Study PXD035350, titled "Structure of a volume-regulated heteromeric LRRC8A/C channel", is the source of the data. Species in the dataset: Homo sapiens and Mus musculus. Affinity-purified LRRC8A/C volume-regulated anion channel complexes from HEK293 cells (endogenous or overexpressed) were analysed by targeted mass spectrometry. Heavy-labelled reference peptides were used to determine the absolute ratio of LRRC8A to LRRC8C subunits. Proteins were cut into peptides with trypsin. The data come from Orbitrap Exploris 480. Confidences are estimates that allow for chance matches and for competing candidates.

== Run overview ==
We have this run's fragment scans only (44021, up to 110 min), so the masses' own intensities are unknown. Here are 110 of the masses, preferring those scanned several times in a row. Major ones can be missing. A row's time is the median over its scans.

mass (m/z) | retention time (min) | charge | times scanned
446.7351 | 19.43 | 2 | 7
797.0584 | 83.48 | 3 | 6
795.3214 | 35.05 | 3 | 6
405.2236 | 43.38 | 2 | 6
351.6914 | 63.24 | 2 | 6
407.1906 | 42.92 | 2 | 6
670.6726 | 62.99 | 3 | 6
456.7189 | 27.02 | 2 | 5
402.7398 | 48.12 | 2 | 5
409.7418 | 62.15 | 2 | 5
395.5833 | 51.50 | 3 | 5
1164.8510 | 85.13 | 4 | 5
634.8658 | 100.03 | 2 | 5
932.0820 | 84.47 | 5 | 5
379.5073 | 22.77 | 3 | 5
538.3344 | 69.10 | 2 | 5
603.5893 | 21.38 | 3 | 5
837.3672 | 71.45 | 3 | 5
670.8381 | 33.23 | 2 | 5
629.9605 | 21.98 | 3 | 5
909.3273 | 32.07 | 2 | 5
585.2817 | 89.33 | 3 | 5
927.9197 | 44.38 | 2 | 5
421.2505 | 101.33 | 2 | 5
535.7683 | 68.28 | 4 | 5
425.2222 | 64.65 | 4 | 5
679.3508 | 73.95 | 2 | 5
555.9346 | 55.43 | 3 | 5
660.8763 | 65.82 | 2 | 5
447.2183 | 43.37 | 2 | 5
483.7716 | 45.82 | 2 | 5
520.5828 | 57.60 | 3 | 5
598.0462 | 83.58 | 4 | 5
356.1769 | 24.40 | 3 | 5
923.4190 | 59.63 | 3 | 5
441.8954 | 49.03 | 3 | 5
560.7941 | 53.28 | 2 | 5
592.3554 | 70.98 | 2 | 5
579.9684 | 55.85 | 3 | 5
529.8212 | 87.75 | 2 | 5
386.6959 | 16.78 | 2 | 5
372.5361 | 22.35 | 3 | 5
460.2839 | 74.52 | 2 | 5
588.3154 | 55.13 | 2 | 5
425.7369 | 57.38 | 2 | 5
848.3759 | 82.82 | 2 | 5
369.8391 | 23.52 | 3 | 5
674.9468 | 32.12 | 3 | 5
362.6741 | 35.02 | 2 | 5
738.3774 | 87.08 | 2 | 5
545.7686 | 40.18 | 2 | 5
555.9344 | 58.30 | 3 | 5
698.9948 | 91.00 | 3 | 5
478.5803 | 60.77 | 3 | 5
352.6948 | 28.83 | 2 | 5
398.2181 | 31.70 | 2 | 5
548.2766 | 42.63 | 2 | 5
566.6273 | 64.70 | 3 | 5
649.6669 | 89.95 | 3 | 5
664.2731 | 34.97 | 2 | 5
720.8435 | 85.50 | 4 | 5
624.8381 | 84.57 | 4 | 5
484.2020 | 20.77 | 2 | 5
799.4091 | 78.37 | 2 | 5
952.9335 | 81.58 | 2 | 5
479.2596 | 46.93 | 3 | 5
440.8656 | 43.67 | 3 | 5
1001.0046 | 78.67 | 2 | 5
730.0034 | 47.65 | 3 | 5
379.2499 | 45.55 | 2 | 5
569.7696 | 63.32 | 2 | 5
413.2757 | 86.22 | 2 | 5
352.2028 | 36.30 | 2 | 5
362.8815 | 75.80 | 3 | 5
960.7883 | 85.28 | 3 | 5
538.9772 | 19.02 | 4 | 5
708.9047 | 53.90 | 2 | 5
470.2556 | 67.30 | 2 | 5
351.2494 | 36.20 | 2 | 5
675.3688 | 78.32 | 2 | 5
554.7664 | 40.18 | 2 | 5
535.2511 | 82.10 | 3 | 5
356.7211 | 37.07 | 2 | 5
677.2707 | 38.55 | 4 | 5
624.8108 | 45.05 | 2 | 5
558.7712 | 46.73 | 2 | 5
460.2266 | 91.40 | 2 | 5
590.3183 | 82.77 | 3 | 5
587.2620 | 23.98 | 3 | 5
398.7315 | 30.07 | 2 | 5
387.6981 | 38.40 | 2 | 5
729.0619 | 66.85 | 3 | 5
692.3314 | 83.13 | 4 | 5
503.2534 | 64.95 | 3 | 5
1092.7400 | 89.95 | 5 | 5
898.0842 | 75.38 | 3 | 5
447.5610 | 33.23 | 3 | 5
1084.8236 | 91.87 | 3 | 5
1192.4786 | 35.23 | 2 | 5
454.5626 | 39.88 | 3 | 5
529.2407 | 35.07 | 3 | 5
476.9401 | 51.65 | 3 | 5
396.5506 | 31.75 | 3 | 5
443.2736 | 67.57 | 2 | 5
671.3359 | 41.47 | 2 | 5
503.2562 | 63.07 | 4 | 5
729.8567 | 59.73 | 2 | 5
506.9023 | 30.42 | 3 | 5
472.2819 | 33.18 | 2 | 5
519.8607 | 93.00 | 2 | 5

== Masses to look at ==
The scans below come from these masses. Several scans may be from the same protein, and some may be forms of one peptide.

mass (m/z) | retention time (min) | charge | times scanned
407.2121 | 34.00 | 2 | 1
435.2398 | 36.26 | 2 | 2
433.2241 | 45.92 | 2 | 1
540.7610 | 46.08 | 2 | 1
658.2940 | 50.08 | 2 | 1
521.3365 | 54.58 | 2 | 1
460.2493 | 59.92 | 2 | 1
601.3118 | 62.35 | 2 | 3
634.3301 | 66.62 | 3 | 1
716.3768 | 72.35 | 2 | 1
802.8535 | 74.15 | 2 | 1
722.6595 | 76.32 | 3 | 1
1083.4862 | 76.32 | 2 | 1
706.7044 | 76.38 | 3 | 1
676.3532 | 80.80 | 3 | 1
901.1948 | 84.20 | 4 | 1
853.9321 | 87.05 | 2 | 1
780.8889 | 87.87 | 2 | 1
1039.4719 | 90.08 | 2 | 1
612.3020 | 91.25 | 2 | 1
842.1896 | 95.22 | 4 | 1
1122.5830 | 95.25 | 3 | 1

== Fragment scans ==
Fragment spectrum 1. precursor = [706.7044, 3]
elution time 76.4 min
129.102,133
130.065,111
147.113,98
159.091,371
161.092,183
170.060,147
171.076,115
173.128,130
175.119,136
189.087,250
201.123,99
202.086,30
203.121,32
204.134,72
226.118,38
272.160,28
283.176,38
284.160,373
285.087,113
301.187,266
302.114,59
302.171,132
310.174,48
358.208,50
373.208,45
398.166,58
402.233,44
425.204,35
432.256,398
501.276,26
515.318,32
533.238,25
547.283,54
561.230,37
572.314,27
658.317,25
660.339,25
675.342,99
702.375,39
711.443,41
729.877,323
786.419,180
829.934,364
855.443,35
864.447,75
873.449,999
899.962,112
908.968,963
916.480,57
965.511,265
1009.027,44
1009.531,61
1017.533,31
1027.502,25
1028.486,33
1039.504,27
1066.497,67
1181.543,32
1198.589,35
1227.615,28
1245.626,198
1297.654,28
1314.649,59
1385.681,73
Assignments: 175.119 = y1, 432.256 = y4, 675.342 = y6, 916.480 = y9, 1017.533 = y10, 1245.626 = y12, 729.877 = y14^2+, 829.934 = y16^2+, 873.449 = y17^2+, 908.968 = y18^2+, 965.511 = y19^2+, 1009.027 = y20^2+, 189.087 = b2, 302.171 = b3, 373.208 = b4, 786.419 = b16^2+, 358.208 = y3-NH3, 658.317 = y6-NH3, 1227.615 = y12-H2O, 864.447 = y17-H2O^2+, 899.962 = y18-H2O^2+, 171.076 = b2-H2O, 284.160 = b3-H2O, 161.092 = a2, 173.128 = internal SL-CO, 201.123 = internal SL, 272.160 = internal SLA, 1009.531 = y20^2+ 13C
Candidate sequences:
#1 TSLASSIGRPMTGAIQDGVTR | 99%
From: Intraflagellar transport protein 88 homolog (IFT88, Q13099)

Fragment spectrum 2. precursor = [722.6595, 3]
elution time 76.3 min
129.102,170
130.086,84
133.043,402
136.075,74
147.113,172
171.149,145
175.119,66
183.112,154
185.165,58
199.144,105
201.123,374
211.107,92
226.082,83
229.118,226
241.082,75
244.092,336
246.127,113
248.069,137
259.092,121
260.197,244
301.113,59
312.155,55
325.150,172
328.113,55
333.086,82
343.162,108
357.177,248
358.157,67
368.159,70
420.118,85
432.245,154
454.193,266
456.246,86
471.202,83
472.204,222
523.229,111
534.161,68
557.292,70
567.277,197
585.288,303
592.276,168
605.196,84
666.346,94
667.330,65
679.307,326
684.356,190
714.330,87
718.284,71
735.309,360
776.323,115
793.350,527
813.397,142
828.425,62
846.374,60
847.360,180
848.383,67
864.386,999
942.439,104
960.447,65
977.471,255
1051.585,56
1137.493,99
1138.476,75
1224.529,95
Assignments: 147.113 = y1, 260.197 = y2, 432.245 = y4, 592.276 = y5, 679.307 = y6, 793.350 = y7, 864.386 = y8, 977.471 = y9, 1137.493 = y10, 1224.529 = y11, 229.118 = b2, 343.162 = b3, 472.204 = b4, 585.288 = b5, 684.356 = b6, 813.397 = b7, 942.439 = b8, 129.102 = y1-H2O, 130.086 = y1-NH3, 776.323 = y7-NH3, 846.374 = y8-H2O, 847.360 = y8-NH3, 960.447 = y9-NH3, 211.107 = b2-H2O, 325.150 = b3-H2O, 454.193 = b4-H2O, 567.277 = b5-H2O, 666.346 = b6-H2O, 667.330 = b6-NH3, 201.123 = a2, 557.292 = a5, 226.082 = internal NE-H2O, 241.082 = internal EE-H2O, 244.092 = internal NE, 248.069 = internal SC[Carbamidomethyl], 259.092 = internal EE, 333.086 = internal C[Carbamidomethyl]GD, 357.177 = internal NEL, 358.157 = internal VEE, 420.118 = internal SC[Carbamidomethyl]GD, 456.246 = internal VNEL, 133.043 = immonium C(cam)
Candidate sequences:
#1 EVNELVEESC[Carbamidomethyl]IANSC[Carbamidomethyl]GDLK | 99%
From: Intraflagellar transport protein 88 homolog (IFT88, Q13099)

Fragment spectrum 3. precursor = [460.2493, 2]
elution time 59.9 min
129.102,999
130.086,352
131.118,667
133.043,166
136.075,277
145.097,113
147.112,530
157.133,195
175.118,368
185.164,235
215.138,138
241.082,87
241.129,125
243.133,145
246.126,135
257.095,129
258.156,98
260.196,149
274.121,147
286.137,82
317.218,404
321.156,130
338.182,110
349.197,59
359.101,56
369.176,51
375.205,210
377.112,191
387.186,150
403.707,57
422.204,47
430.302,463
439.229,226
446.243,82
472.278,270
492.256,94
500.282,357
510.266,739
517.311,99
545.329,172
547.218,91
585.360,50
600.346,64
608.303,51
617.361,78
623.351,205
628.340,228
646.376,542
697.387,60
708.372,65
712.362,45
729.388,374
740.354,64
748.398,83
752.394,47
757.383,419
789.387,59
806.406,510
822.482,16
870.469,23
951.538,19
Assignments: 147.112 = y1, 260.196 = y2, 317.218 = y3, 430.302 = y4, 545.329 = y5, 646.376 = y6, 806.406 = y7, 403.707 = y7^2+, 274.121 = b2, 129.102 = y1-H2O, 130.086 = y1-NH3, 789.387 = y7-NH3, 246.126 = a2, 286.137 = internal DLG, 359.101 = internal C[Carbamidomethyl]TD-H2O, 377.112 = internal C[Carbamidomethyl]TD, 387.186 = internal TDLG, 133.043 = immonium C(cam)
Candidate sequences:
#1 LC[Carbamidomethyl]TDLGLK | 75%
#2 LC[Carbamidomethyl]TDIGLK | 20%
Mass alone cannot separate the I and L versions.
From: Intraflagellar transport protein 88 homolog (IFT88, Q13099)
Likely co-fragmented peptide: TRLEQEIATYR (3+, m/z 460.58): 175.118 = y1, 258.156 = b2, 338.182 = y2, 439.229 = y3, 500.282 = b4, 510.266 = y4, 623.351 = y5, 628.340 = b5, 752.394 = y6, 757.383 = b6, 870.469 = b7

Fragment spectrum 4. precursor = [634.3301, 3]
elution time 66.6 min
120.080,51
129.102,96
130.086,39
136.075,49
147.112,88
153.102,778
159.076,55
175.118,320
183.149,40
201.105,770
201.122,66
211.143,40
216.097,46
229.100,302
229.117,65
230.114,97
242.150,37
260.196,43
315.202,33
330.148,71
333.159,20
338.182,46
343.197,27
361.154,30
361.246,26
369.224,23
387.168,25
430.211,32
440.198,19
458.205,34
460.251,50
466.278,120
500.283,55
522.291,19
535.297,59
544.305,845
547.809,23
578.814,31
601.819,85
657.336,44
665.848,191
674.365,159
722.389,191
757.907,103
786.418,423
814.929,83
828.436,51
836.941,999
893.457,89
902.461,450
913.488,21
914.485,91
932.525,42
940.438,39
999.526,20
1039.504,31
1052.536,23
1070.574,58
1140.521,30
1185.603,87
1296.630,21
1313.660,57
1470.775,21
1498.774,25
Assignments: 175.118 = y1, 674.365 = y6, 544.305 = y10^2+, 601.819 = y11^2+, 665.848 = y12^2+, 722.389 = y13^2+, 757.907 = y14^2+, 786.418 = y15^2+, 836.941 = y16^2+, 902.461 = y17^2+, 229.100 = b2, 330.148 = b3, 387.168 = b4, 458.205 = b5, 657.336 = y6-NH3, 914.485 = y8-NH3, 1070.574 = y10-NH3, 535.297 = y10-H2O^2+, 1185.603 = y11-NH3, 1313.660 = y12-NH3, 828.436 = y16-NH3^2+, 893.457 = y17-H2O^2+, 440.198 = b5-H2O, 201.105 = a2, 430.211 = a5, 159.076 = internal TG, 201.122 = internal VT, 230.114 = internal TGA, 242.150 = internal IQ, 343.197 = internal TGAI, 361.154 = internal MTGA
Candidate sequences:
#1 PMTGAIQDGVTRPMTAVR | 99%
From: Intraflagellar transport protein 88 homolog (IFT88, Q13099)

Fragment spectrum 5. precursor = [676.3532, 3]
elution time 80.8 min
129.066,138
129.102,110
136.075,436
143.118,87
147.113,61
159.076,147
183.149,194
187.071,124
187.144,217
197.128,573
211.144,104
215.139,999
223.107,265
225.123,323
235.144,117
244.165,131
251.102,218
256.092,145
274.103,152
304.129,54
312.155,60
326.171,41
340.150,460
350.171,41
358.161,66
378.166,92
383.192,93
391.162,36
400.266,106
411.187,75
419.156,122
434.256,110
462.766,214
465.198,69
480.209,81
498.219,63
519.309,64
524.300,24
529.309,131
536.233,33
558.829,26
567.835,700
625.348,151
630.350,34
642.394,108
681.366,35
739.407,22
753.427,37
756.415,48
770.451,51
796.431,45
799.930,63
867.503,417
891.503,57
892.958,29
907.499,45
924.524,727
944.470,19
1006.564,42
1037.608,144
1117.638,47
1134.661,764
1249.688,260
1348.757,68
Assignments: 147.113 = y1, 244.165 = y2, 400.266 = y3, 529.309 = y4, 642.394 = y5, 770.451 = y6, 867.503 = y7, 434.256 = y7^2+, 924.524 = y8, 462.766 = y8^2+, 1037.608 = y9, 519.309 = y9^2+, 1134.661 = y10, 567.835 = y10^2+, 1249.688 = y11, 625.348 = y11^2+, 1348.757 = y12, 756.415 = y13^2+, 799.930 = y14^2+, 892.958 = y16^2+, 358.161 = b3, 129.102 = y1-H2O, 753.427 = y6-NH3, 907.499 = y8-NH3, 1117.638 = y10-NH3, 558.829 = y10-H2O^2+, 225.123 = b2-H2O, 340.150 = b3-H2O, 411.187 = b4-H2O, 498.219 = b5-H2O, 215.139 = a2, 159.076 = internal AS, 183.149 = internal PL-CO, 187.071 = internal DA, 211.144 = internal PL, 223.107 = internal SY-CO, 251.102 = internal SY, 256.092 = internal DAS-H2O, 274.103 = internal DAS, 312.155 = internal VDP, 326.171 = internal DPL, 350.171 = internal SYV, 378.166 = internal YVD, 383.192 = internal DPLG, 465.198 = internal SYVD, 136.075 = immonium Y
Candidate sequences:
#1 EIDASYVDPLGPQIERPK | 99%
From: Intraflagellar transport protein 88 homolog (IFT88, Q13099)

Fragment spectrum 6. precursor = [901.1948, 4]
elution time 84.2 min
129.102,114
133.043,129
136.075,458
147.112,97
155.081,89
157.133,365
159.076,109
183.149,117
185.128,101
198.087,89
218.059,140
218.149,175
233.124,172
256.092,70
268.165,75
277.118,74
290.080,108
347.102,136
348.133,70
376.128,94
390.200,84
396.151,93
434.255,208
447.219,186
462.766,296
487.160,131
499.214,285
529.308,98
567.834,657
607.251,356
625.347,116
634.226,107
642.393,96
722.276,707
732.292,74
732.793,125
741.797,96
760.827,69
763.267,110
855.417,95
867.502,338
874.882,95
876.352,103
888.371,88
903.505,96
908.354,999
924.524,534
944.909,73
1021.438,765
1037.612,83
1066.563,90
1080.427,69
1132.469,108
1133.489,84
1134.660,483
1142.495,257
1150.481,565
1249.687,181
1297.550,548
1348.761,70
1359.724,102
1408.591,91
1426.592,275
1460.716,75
Against scan 5, this peptide measures about 1574.71 Da heavier. The peaks in common include scan 5's y8, y8^2+, y9, y10, y10^2+, y11, y11^2+ and y12.
Assignments: 147.112 = y1, 529.308 = y4, 642.393 = y5, 867.502 = y7, 434.255 = y7^2+, 924.524 = y8, 462.766 = y8^2+, 1037.612 = y9, 1134.660 = y10, 567.834 = y10^2+, 1249.687 = y11, 625.347 = y11^2+, 1348.761 = y12, 185.128 = b2, 129.102 = y1-H2O, 1142.495 = b11-NH3, 157.133 = a2, 268.165 = internal LPG, 499.214 = internal PGTNE, 136.075 = immonium Y
Candidate sequences:
#1 ALPGTNEPYESSSNKEIDASYVDPLGPQIERPK | 90%
From: Intraflagellar transport protein 88 homolog (IFT88, Q13099)
Likely co-fragmented peptide: GTGC[Carbamidomethyl]EFELWDC[Carbamidomethyl]GGDAK (2+, m/z 901.36): 159.076 = b2, 218.149 = y2, 376.128 = b4, 390.200 = y4, 447.219 = y5, 607.251 = y6, 722.276 = y7, 908.354 = y8, 1021.438 = y9, 1150.481 = y10, 1297.550 = y11, 1426.592 = y12

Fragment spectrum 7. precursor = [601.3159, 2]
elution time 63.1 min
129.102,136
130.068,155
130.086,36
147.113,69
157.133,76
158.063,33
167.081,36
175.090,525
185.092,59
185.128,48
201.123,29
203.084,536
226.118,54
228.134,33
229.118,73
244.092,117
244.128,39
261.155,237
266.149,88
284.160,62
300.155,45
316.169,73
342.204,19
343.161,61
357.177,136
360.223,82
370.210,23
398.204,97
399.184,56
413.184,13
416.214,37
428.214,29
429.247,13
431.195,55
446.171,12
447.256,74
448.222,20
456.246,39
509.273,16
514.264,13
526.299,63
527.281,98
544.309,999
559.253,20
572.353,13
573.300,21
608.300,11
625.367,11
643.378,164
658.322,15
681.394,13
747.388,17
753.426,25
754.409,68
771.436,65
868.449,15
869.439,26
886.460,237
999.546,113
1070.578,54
Assignments: 147.113 = y1, 261.155 = y2, 360.223 = y3, 447.256 = y4, 544.309 = y5, 643.378 = y6, 771.436 = y7, 886.460 = y8, 999.546 = y9, 1070.578 = y10, 203.084 = b2, 316.169 = b3, 431.195 = b4, 559.253 = b5, 658.322 = b6, 129.102 = y1-H2O, 130.086 = y1-NH3, 244.128 = y2-NH3, 429.247 = y4-H2O, 526.299 = y5-H2O, 527.281 = y5-NH3, 625.367 = y6-H2O, 753.426 = y7-H2O, 754.409 = y7-NH3, 868.449 = y8-H2O, 869.439 = y8-NH3, 413.184 = b4-H2O, 175.090 = a2, 157.133 = internal AL-CO, 167.081 = internal PS-H2O, 185.092 = internal PS, 185.128 = internal AL, 201.123 = internal LD-CO, 228.134 = internal QV, 229.118 = internal LD, 244.092 = internal DQ, 266.149 = internal VPS-H2O, 284.160 = internal VPS, 300.155 = internal ALD, 343.161 = internal DQV, 357.177 = internal LDQ, 398.204 = internal PSVN, 428.214 = internal ALDQ, 456.246 = internal LDQV
Candidate sequences:
#1 MALDQVPSVNK | 99%
From: Intraflagellar transport protein 88 homolog (IFT88, Q13099)

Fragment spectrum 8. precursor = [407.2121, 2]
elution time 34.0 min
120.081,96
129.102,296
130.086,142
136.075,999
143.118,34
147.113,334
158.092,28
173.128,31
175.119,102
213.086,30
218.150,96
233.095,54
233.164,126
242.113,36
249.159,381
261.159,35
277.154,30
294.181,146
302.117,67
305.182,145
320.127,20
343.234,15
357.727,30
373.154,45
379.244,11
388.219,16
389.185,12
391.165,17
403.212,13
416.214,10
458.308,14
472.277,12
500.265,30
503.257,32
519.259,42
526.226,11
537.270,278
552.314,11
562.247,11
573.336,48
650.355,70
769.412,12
Assignments: 147.113 = y1, 218.150 = y2, 305.182 = y3, 537.270 = y5, 650.355 = y6, 277.154 = b2, 129.102 = y1-H2O, 130.086 = y1-NH3, 388.219 = y4-H2O, 519.259 = y5-H2O, 249.159 = a2, 233.095 = internal MT, 302.117 = internal MTS-H2O, 320.127 = internal MTS, 391.165 = internal MTSA, 136.075 = immonium Y
Candidate sequences:
#1 YIMTSAK | 95%
From: Intraflagellar transport protein 88 homolog (IFT88, Q13099)

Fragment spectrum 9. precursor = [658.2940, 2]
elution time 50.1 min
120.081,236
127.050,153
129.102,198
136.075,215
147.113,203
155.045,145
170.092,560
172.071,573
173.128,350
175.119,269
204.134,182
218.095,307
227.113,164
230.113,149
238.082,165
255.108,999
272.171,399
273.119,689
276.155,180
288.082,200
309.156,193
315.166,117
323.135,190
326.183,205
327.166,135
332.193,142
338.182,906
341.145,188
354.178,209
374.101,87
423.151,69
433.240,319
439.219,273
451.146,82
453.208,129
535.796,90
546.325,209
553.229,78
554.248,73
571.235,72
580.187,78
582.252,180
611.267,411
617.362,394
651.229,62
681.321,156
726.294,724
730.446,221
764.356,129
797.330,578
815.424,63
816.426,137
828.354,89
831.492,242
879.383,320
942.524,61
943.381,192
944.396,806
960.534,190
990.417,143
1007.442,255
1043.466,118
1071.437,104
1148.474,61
Assignments: 147.113 = y1, 276.155 = y2, 439.219 = y3, 554.248 = y4, 611.267 = y5, 726.294 = y6, 797.330 = y7, 944.396 = y8, 1043.466 = y9, 172.071 = b2, 273.119 = b3, 129.102 = y1-H2O, 155.045 = b2-NH3, 255.108 = b3-H2O, 354.178 = b4-H2O, 288.082 = internal N[Deamidated]GD, 315.166 = internal NTV, 451.146 = internal N[Deamidated]GDY, 120.081 = immonium F, 136.075 = immonium Y
Candidate sequences:
#1 GNTVFAN[Deamidated]GDYEK | 99%
From: Intraflagellar transport protein 88 homolog (IFT88, Q13099)

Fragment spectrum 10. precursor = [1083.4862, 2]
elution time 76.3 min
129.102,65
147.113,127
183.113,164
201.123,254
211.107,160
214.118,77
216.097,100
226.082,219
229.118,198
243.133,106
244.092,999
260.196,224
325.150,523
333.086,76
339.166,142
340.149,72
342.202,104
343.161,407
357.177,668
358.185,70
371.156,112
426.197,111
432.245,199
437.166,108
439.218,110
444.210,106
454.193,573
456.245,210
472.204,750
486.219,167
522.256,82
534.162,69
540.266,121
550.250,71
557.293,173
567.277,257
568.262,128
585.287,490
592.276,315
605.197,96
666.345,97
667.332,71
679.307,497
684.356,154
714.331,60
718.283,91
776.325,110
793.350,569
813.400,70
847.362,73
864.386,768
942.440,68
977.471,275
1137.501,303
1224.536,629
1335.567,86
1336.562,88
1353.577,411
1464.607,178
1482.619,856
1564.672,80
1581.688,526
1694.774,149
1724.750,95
The same neutral mass as scan 2, at another charge and at about the same time. Recurring here: scan 2's y4, y5, y6, y7, y8, y9, y10 and y11.
Assignments: 147.113 = y1, 260.196 = y2, 432.245 = y4, 592.276 = y5, 679.307 = y6, 793.350 = y7, 864.386 = y8, 977.471 = y9, 1137.501 = y10, 1224.536 = y11, 1353.577 = y12, 1482.619 = y13, 1581.688 = y14, 1694.774 = y15, 229.118 = b2, 343.161 = b3, 472.204 = b4, 585.287 = b5, 684.356 = b6, 813.400 = b7, 942.440 = b8, 129.102 = y1-H2O, 776.325 = y7-NH3, 847.362 = y8-NH3, 1335.567 = y12-H2O, 1336.562 = y12-NH3, 1464.607 = y13-H2O, 1564.672 = y14-NH3, 211.107 = b2-H2O, 325.150 = b3-H2O, 454.193 = b4-H2O, 567.277 = b5-H2O, 568.262 = b5-NH3, 666.345 = b6-H2O, 667.332 = b6-NH3, 201.123 = a2, 444.210 = a4, 557.293 = a5, 214.118 = internal VN, 216.097 = internal NE-CO, 226.082 = internal NE-H2O, 243.133 = internal EL, 244.092 = internal NE, 333.086 = internal C[Carbamidomethyl]GD, 339.166 = internal NEL-H2O, 342.202 = internal ELV, 357.177 = internal NEL, 456.245 = internal VNEL
Candidate sequences:
#1 EVNELVEESC[Carbamidomethyl]IANSC[Carbamidomethyl]GDLK | 99%
From: Intraflagellar transport protein 88 homolog (IFT88, Q13099)

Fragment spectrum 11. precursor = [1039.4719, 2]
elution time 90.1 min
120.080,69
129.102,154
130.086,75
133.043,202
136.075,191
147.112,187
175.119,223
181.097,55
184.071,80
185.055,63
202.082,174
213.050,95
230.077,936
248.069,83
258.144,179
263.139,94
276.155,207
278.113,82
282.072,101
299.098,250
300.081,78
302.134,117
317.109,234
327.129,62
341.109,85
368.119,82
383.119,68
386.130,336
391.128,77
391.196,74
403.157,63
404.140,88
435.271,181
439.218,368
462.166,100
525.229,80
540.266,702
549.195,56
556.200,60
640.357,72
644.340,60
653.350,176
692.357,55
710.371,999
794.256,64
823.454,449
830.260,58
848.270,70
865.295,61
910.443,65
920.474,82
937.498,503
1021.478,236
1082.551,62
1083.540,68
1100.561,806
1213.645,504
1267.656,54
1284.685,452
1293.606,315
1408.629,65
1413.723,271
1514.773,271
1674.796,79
Assignments: 147.112 = y1, 276.155 = y2, 439.218 = y3, 540.266 = y4, 653.350 = y5, 710.371 = y6, 823.454 = y7, 937.498 = y8, 1100.561 = y9, 1213.645 = y10, 1284.685 = y11, 1413.723 = y12, 1514.773 = y13, 1674.796 = y14, 230.077 = b2, 317.109 = b3, 404.140 = b4, 794.256 = b7, 865.295 = b8, 129.102 = y1-H2O, 130.086 = y1-NH3, 258.144 = y2-H2O, 692.357 = y6-H2O, 920.474 = y8-NH3, 1082.551 = y9-H2O, 1083.540 = y9-NH3, 1267.656 = y11-NH3, 213.050 = b2-NH3, 299.098 = b3-H2O, 300.081 = b3-NH3, 386.130 = b4-H2O, 848.270 = b8-NH3, 202.082 = a2, 248.069 = internal SC[Carbamidomethyl], 278.113 = internal YN, 302.134 = internal TEA, 391.128 = internal C[Carbamidomethyl]TE, 391.196 = internal LYN, 462.166 = internal C[Carbamidomethyl]TEA, 133.043 = immonium C(cam), 136.075 = immonium Y
Candidate sequences:
#1 NDSSC[Carbamidomethyl]TEALYNIGLTYEK | 99%
From: Intraflagellar transport protein 88 homolog (IFT88, Q13099)

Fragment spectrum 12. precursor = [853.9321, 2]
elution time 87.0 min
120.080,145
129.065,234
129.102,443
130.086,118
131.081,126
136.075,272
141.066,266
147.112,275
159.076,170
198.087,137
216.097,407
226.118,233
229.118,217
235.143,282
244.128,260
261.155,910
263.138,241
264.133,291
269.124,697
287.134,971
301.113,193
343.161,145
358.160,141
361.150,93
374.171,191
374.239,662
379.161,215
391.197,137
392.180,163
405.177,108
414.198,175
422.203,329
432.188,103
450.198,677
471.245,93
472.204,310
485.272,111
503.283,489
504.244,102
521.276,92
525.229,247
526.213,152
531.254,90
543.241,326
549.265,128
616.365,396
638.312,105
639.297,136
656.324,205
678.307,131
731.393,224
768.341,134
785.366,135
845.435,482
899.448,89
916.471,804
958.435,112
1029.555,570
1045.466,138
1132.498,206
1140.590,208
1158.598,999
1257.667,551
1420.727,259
Assignments: 147.112 = y1, 261.155 = y2, 374.239 = y3, 503.283 = y4, 616.365 = y5, 731.393 = y6, 845.435 = y7, 916.471 = y8, 1029.555 = y9, 1158.598 = y10, 1257.667 = y11, 1420.727 = y12, 159.076 = b2, 287.134 = b3, 450.198 = b4, 549.265 = b5, 678.307 = b6, 129.102 = y1-H2O, 130.086 = y1-NH3, 244.128 = y2-NH3, 485.272 = y4-H2O, 899.448 = y8-NH3, 1140.590 = y10-H2O, 141.066 = b2-H2O, 269.124 = b3-H2O, 432.188 = b4-H2O, 531.254 = b5-H2O, 131.081 = a2, 422.203 = a4, 198.087 = internal SQ-H2O, 216.097 = internal SQ, 229.118 = internal VE, 235.143 = internal YV-CO, 263.138 = internal YV, 301.113 = internal AND, 343.161 = internal NDL, 358.160 = internal DLE, 361.150 = internal SQY-H2O, 374.171 = internal YVE-H2O, 379.161 = internal SQY, 391.197 = internal QYV, 392.180 = internal YVE, 414.198 = internal LAND, 471.245 = internal DLEI, 472.204 = internal NDLE, 136.075 = immonium Y
Candidate sequences:
#1 ASQYVELANDLEINK | 99%
From: Intraflagellar transport protein 88 homolog (IFT88, Q13099)

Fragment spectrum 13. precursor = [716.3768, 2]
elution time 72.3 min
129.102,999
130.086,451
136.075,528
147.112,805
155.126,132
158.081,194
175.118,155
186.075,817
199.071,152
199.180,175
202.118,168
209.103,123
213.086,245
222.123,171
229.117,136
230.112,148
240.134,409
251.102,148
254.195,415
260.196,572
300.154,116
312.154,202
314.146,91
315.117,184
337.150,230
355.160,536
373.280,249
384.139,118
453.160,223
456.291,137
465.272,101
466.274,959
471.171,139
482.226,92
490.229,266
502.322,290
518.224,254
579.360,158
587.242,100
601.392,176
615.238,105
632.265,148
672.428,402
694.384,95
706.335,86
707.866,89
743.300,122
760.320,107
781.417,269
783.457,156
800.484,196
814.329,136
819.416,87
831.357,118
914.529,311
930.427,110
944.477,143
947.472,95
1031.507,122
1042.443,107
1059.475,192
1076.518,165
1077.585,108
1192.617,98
Assignments: 147.112 = y1, 260.196 = y2, 373.280 = y3, 502.322 = y4, 601.392 = y5, 672.428 = y6, 800.484 = y7, 914.529 = y8, 1077.585 = y9, 1192.617 = y10, 240.134 = b2, 355.160 = b3, 518.224 = b4, 632.265 = b5, 760.320 = b6, 831.357 = b7, 930.427 = b8, 1059.475 = b9, 129.102 = y1-H2O, 130.086 = y1-NH3, 783.457 = y7-NH3, 222.123 = b2-H2O, 337.150 = b3-H2O, 615.238 = b5-NH3, 743.300 = b6-NH3, 814.329 = b7-NH3, 1042.443 = b9-NH3, 490.229 = a4, 707.866 = parent-NH3^2+, 229.117 = internal VE, 300.154 = internal AVE, 314.146 = internal NQA, 136.075 = immonium Y
Candidate sequences:
#1 [Gln->pyro-Glu]-QKDYNQAVEILK | 99%
From: Intraflagellar transport protein 88 homolog (IFT88, Q13099)

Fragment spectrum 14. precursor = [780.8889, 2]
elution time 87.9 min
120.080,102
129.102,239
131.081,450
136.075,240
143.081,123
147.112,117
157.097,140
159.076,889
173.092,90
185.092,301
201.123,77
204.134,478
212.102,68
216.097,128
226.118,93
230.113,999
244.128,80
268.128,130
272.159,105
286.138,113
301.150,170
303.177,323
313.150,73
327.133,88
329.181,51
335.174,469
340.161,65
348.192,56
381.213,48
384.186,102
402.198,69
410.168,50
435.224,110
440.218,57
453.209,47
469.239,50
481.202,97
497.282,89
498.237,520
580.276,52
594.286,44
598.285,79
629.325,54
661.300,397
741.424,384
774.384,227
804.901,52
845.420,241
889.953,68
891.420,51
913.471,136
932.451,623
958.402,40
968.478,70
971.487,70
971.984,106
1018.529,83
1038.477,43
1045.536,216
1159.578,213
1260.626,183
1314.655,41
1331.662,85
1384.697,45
Assignments: 147.112 = y1, 204.134 = y2, 335.174 = y3, 498.237 = y4, 661.300 = y5, 774.384 = y6, 845.420 = y7, 932.451 = y8, 1045.536 = y9, 1159.578 = y10, 1260.626 = y11, 1331.662 = y12, 159.076 = b2, 230.113 = b3, 301.150 = b4, 402.198 = b5, 629.325 = b7, 129.102 = y1-H2O, 1384.697 = y13-H2O, 212.102 = b3-H2O, 384.186 = b5-H2O, 131.081 = a2, 143.081 = internal AA, 173.092 = internal AT, 201.123 = internal LS, 216.097 = internal TN, 226.118 = internal AAT-H2O, 244.128 = internal AAT, 272.159 = internal LSA, 327.133 = internal YY, 329.181 = internal TNL, 348.192 = internal ALY, 435.224 = internal SALY, 440.218 = internal LYY, 136.075 = immonium Y
Candidate sequences:
#1 SAAATNLSALYYMGK | 99%
From: Intraflagellar transport protein 88 homolog (IFT88, Q13099)

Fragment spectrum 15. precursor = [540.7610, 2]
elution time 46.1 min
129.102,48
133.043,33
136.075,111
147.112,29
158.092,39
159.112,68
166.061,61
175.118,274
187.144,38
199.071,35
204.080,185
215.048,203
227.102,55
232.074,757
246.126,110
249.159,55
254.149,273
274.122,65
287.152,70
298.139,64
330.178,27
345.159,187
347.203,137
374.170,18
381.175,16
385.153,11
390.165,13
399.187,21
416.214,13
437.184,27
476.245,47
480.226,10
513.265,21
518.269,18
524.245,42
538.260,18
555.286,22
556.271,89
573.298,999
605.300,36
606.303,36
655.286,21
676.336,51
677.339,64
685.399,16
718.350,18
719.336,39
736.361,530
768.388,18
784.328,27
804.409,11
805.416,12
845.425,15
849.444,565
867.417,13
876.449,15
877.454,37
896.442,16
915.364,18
Assignments: 175.118 = y1, 347.203 = y3, 476.245 = y4, 573.298 = y5, 287.152 = y5^2+, 736.361 = y6, 849.444 = y7, 232.074 = b2, 345.159 = b3, 158.092 = y1-NH3, 330.178 = y3-NH3, 555.286 = y5-H2O, 556.271 = y5-NH3, 718.350 = y6-H2O, 719.336 = y6-NH3, 204.080 = a2, 227.102 = internal PE, 246.126 = internal C[Carbamidomethyl]L-CO, 274.122 = internal C[Carbamidomethyl]L, 298.139 = internal PEA, 390.165 = internal YPE, 399.187 = internal PEAT, 437.184 = internal C[Carbamidomethyl]LY, 133.043 = immonium C(cam), 136.075 = immonium Y
Candidate sequences:
#1 AC[Carbamidomethyl]LYPEATR | 99%
From: Intraflagellar transport protein 70A (IFT70A, Q86WT1) (or a close relative)

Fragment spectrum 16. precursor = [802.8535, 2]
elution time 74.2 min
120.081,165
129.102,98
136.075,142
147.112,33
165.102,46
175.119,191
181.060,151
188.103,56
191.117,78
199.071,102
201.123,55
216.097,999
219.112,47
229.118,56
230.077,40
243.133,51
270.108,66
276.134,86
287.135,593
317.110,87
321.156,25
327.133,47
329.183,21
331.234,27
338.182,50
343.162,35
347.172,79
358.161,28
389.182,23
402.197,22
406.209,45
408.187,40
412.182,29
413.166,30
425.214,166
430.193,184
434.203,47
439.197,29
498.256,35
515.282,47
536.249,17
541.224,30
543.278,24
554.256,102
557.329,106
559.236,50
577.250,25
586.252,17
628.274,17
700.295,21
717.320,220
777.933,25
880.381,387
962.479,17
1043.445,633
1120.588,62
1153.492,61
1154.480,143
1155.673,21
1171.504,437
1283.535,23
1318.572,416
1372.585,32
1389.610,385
Assignments: 175.119 = y1, 338.182 = y2, 425.214 = y3, 554.256 = y4, 717.320 = y5, 880.381 = y6, 1043.445 = y7, 1171.504 = y8, 586.252 = y8^2+, 1318.572 = y9, 1389.610 = y10, 216.097 = b2, 287.135 = b3, 434.203 = b4, 321.156 = y2-NH3, 408.187 = y3-NH3, 536.249 = y4-H2O, 700.295 = y5-NH3, 1153.492 = y8-H2O, 1154.480 = y8-NH3, 577.250 = y8-H2O^2+, 1372.585 = y10-NH3, 199.071 = b2-NH3, 270.108 = b3-NH3, 188.103 = a2, 406.209 = a4, 191.117 = internal AF-CO, 219.112 = internal AF, 276.134 = internal FQ, 327.133 = internal YY, 347.172 = internal QAF, 439.197 = internal FQY, 120.081 = immonium F, 136.075 = immonium Y
Candidate sequences:
#1 SQAFQYYYESYR | 99%
From: Intraflagellar transport protein 88 homolog (IFT88, Q13099)

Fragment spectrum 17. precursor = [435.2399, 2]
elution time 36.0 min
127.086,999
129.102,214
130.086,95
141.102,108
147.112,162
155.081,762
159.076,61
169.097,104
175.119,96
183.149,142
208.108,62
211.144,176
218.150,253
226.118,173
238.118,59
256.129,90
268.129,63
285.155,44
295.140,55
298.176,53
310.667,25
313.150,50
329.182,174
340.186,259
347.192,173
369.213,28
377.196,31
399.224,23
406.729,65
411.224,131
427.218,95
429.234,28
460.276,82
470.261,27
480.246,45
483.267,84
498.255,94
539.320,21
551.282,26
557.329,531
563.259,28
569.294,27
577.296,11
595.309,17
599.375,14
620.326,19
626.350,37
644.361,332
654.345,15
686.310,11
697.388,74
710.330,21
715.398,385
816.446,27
Assignments: 147.112 = y1, 218.150 = y2, 347.192 = y3, 460.276 = y4, 557.329 = y5, 644.361 = y6, 715.398 = y7, 406.729 = y8^2+, 155.081 = b2, 226.118 = b3, 313.150 = b4, 129.102 = y1-H2O, 130.086 = y1-NH3, 329.182 = y3-H2O, 539.320 = y5-H2O, 626.350 = y6-H2O, 697.388 = y7-H2O, 208.108 = b3-H2O, 295.140 = b4-H2O, 127.086 = a2, 285.155 = a4, 141.102 = internal PA-CO, 159.076 = internal AS, 169.097 = internal PA, 183.149 = internal PL-CO, 211.144 = internal PL, 238.118 = internal PAS-H2O, 256.129 = internal PAS, 298.176 = internal SPL, 340.186 = internal PLE, 369.213 = internal ASPL, 411.224 = internal PLEA, 427.218 = internal SPLE, 595.309 = internal PASPLE
Candidate sequences:
#1 GPASPLEAK | 99%
From: Intraflagellar transport protein 88 homolog (IFT88, Q13099)

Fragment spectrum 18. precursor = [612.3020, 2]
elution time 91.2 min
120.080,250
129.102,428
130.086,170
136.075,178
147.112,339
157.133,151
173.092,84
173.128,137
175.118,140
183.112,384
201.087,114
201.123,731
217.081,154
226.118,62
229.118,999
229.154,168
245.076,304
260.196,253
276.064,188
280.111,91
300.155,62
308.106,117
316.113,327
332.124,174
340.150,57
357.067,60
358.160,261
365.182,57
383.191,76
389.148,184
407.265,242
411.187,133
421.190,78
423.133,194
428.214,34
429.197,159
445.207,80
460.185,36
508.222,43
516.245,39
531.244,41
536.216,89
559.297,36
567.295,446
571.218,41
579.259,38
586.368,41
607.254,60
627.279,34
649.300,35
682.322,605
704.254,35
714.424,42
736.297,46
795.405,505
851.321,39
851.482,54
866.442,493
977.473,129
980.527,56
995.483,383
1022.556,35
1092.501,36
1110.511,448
Assignments: 147.112 = y1, 260.196 = y2, 407.265 = y3, 567.295 = y4, 682.322 = y5, 795.405 = y6, 866.442 = y7, 995.483 = y8, 1110.511 = y9, 229.118 = b2, 358.160 = b3, 429.197 = b4, 129.102 = y1-H2O, 130.086 = y1-NH3, 977.473 = y8-H2O, 1092.501 = y9-H2O, 340.150 = b3-H2O, 411.187 = b4-H2O, 201.123 = a2, 173.092 = internal EA-CO, 201.087 = internal EA, 217.081 = internal DE-CO, 245.076 = internal DE, 276.064 = internal DC[Carbamidomethyl], 280.111 = internal C[Carbamidomethyl]F-CO, 300.155 = internal ALD, 308.106 = internal C[Carbamidomethyl]F, 316.113 = internal DEA, 389.148 = internal LDC[Carbamidomethyl], 421.190 = internal C[Carbamidomethyl]FL, 423.133 = internal DC[Carbamidomethyl]F, 460.185 = internal ALDC[Carbamidomethyl], 536.216 = internal LDC[Carbamidomethyl]F, 120.080 = immonium F
Candidate sequences:
#1 LDEALDC[Carbamidomethyl]FLK | 99%
From: Intraflagellar transport protein 88 homolog (IFT88, Q13099)

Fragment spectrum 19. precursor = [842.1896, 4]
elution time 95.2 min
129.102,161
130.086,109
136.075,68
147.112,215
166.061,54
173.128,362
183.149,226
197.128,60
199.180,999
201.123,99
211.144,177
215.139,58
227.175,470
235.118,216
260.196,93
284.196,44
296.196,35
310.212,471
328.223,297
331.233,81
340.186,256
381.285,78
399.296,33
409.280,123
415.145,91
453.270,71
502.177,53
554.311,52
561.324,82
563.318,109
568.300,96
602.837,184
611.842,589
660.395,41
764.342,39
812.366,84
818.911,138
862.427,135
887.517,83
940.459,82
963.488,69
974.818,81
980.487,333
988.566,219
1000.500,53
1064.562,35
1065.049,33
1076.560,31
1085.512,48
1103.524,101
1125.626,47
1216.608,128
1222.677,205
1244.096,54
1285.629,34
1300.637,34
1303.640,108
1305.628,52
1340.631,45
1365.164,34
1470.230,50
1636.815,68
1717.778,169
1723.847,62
Assignments: 147.112 = y1, 260.196 = y2, 331.233 = y3, 561.324 = y5, 660.395 = y6, 887.517 = y8, 988.566 = y9, 1125.626 = y10, 563.318 = y10^2+, 1222.677 = y11, 611.842 = y11^2+, 1636.815 = y15, 818.911 = y15^2+, 1723.847 = y16, 862.427 = y16^2+, 1000.500 = y18^2+, 1244.096 = y22^2+, 1300.637 = y23^2+, 1365.164 = y24^2+, 1470.230 = y26^2+, 980.487 = y26^3+, 227.175 = b2, 328.223 = b3, 129.102 = y1-H2O, 130.086 = y1-NH3, 554.311 = y10-H2O^2+, 602.837 = y11-H2O^2+, 310.212 = b3-H2O, 409.280 = b4-H2O, 199.180 = a2, 173.128 = internal TV-CO, 183.149 = internal PL-CO, 197.128 = internal VP, 201.123 = internal TV, 211.144 = internal PL, 215.139 = internal IT, 235.118 = internal PH, 340.186 = internal PLE, 415.145 = internal PSDD, 453.270 = internal PLEI, 568.300 = internal PLEID, 136.075 = immonium Y
Candidate sequences:
#1 LITVPLEIDEDKYISPSDDPHTNLVTEAIK | 99%
From: Intraflagellar transport protein 88 homolog (IFT88, Q13099)

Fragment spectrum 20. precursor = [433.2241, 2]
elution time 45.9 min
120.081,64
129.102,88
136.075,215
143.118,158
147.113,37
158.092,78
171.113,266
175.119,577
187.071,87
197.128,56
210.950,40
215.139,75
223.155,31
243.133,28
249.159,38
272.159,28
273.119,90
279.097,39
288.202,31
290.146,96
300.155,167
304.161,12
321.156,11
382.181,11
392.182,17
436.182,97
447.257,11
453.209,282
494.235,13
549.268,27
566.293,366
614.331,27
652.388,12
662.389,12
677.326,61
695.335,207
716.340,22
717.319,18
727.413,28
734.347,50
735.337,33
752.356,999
Assignments: 175.119 = y1, 290.146 = y2, 453.209 = y3, 566.293 = y4, 695.335 = y5, 752.356 = y6, 171.113 = b2, 300.155 = b3, 158.092 = y1-NH3, 273.119 = y2-NH3, 436.182 = y3-NH3, 549.268 = y4-NH3, 677.326 = y5-H2O, 734.347 = y6-H2O, 143.118 = a2, 272.159 = a3, 187.071 = internal GE, 215.139 = internal EL-CO, 243.133 = internal EL, 279.097 = internal YD, 392.182 = internal LYD, 136.075 = immonium Y
Candidate sequences:
#1 LGELYDR | 99%
From: Intraflagellar transport protein 88 homolog (IFT88, Q13099)

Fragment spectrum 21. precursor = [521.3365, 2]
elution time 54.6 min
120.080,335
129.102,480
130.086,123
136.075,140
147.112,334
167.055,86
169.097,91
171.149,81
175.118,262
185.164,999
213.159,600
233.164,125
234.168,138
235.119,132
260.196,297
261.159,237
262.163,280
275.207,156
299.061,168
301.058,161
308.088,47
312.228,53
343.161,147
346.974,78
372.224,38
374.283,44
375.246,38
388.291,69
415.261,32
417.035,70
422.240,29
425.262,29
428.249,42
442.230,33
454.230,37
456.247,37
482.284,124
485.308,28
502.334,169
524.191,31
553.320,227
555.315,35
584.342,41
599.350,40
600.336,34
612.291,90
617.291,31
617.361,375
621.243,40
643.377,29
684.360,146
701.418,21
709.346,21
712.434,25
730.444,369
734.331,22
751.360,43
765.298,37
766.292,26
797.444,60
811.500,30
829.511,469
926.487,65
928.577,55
Assignments: 147.112 = y1, 275.207 = y2, 730.444 = y6, 829.511 = y7, 415.261 = y7^2+, 928.577 = y8, 213.159 = b2, 312.228 = b3, 555.315 = b5, 129.102 = y1-H2O, 130.086 = y1-NH3, 712.434 = y6-H2O, 811.500 = y7-H2O, 185.164 = a2, 343.161 = internal VDQ, 442.230 = internal VVDQ, 456.247 = internal VDQI
Candidate sequences:
#1 IVVDQIVKK | 99%
From: Matrilysin (Mmp7, Q10738, Mus musculus)

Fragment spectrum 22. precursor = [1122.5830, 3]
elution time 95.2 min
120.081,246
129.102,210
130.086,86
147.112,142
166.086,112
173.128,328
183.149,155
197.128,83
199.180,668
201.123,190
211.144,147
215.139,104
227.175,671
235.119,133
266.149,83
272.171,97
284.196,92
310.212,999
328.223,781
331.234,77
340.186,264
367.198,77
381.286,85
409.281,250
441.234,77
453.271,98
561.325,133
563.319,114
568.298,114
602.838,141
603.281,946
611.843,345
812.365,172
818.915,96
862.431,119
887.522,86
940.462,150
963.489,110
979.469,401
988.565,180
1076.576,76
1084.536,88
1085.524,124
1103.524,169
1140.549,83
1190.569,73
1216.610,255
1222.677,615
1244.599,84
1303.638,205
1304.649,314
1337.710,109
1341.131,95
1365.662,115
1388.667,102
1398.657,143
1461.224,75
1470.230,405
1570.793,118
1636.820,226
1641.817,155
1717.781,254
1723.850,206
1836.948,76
Same neutral mass as scan 19, at another charge and at about the same time. Shared peaks include that scan's y10^2+, y11, y11^2+, y15, y15^2+, y16, y16^2+ and y26^2+.
Assignments: 147.112 = y1, 331.234 = y3, 561.325 = y5, 887.522 = y8, 988.565 = y9, 563.319 = y10^2+, 1222.677 = y11, 611.843 = y11^2+, 1337.710 = y12, 1636.820 = y15, 818.915 = y15^2+, 1723.850 = y16, 862.431 = y16^2+, 1836.948 = y17, 1470.230 = y26^2+, 227.175 = b2, 328.223 = b3, 129.102 = y1-H2O, 130.086 = y1-NH3, 602.838 = y11-H2O^2+, 1461.224 = y26-H2O^2+, 310.212 = b3-H2O, 409.281 = b4-H2O, 199.180 = a2, 173.128 = internal TV-CO, 183.149 = internal PL-CO, 197.128 = internal VP, 201.123 = internal TV, 211.144 = internal PL, 215.139 = internal IT, 235.119 = internal PH, 340.186 = internal PLE, 453.271 = internal PLEI, 568.298 = internal PLEID
Candidate sequences:
#1 LITVPLEIDEDKYISPSDDPHTNLVTEAIK | 90%
From: Intraflagellar transport protein 88 homolog (IFT88, Q13099)

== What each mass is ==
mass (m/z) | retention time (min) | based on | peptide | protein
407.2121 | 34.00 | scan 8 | YIMTSAK | IFT88
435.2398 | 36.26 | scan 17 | GPASPLEAK | IFT88
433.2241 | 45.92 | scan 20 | LGELYDR | IFT88
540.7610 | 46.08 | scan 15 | AC[Carbamidomethyl]LYPEATR | IFT70A (or a close relative)
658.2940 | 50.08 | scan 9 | GNTVFAN[Deamidated]GDYEK | IFT88
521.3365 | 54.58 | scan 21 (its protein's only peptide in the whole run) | IVVDQIVKK | Mmp7 (rests on one peptide)
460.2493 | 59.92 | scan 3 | LC[Carbamidomethyl]TDLGLK (I or L uncertain) | IFT88
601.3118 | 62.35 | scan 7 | MALDQVPSVNK | IFT88
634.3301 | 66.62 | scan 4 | PMTGAIQDGVTRPMTAVR | IFT88
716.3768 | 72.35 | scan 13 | [Gln->pyro-Glu]-QKDYNQAVEILK | IFT88
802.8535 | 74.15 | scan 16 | SQAFQYYYESYR | IFT88
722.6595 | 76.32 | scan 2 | EVNELVEESC[Carbamidomethyl]IANSC[Carbamidomethyl]GDLK | IFT88
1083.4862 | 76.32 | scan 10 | EVNELVEESC[Carbamidomethyl]IANSC[Carbamidomethyl]GDLK | IFT88
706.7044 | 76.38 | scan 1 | TSLASSIGRPMTGAIQDGVTR | IFT88
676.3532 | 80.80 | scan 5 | EIDASYVDPLGPQIERPK | IFT88
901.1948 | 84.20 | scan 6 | ALPGTNEPYESSSNKEIDASYVDPLGPQIERPK | IFT88
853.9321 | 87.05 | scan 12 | ASQYVELANDLEINK | IFT88
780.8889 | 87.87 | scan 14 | SAAATNLSALYYMGK | IFT88
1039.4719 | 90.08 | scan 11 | NDSSC[Carbamidomethyl]TEALYNIGLTYEK | IFT88
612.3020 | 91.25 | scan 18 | LDEALDC[Carbamidomethyl]FLK | IFT88
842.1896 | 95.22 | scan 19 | LITVPLEIDEDKYISPSDDPHTNLVTEAIK | IFT88
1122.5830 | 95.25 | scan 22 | LITVPLEIDEDKYISPSDDPHTNLVTEAIK | IFT88

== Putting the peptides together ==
- Scans 1, 2, 3, 4, 5, 6, 7, 8, 9, 10, 11, 12, 13, 14, 16, 17, 18, 19, 20 and 22: 18 peptides of Intraflagellar transport protein 88 homolog (IFT88, Q13099). These scans cover residues 73-99, 121-129, 144-162, 258-268, 331-360, 378-384, 407-421, 428-439, 450-464, 491-502, 513-530, 534-543, 592-598, 603-614, 697-704 and 768-800 of its 824 residues.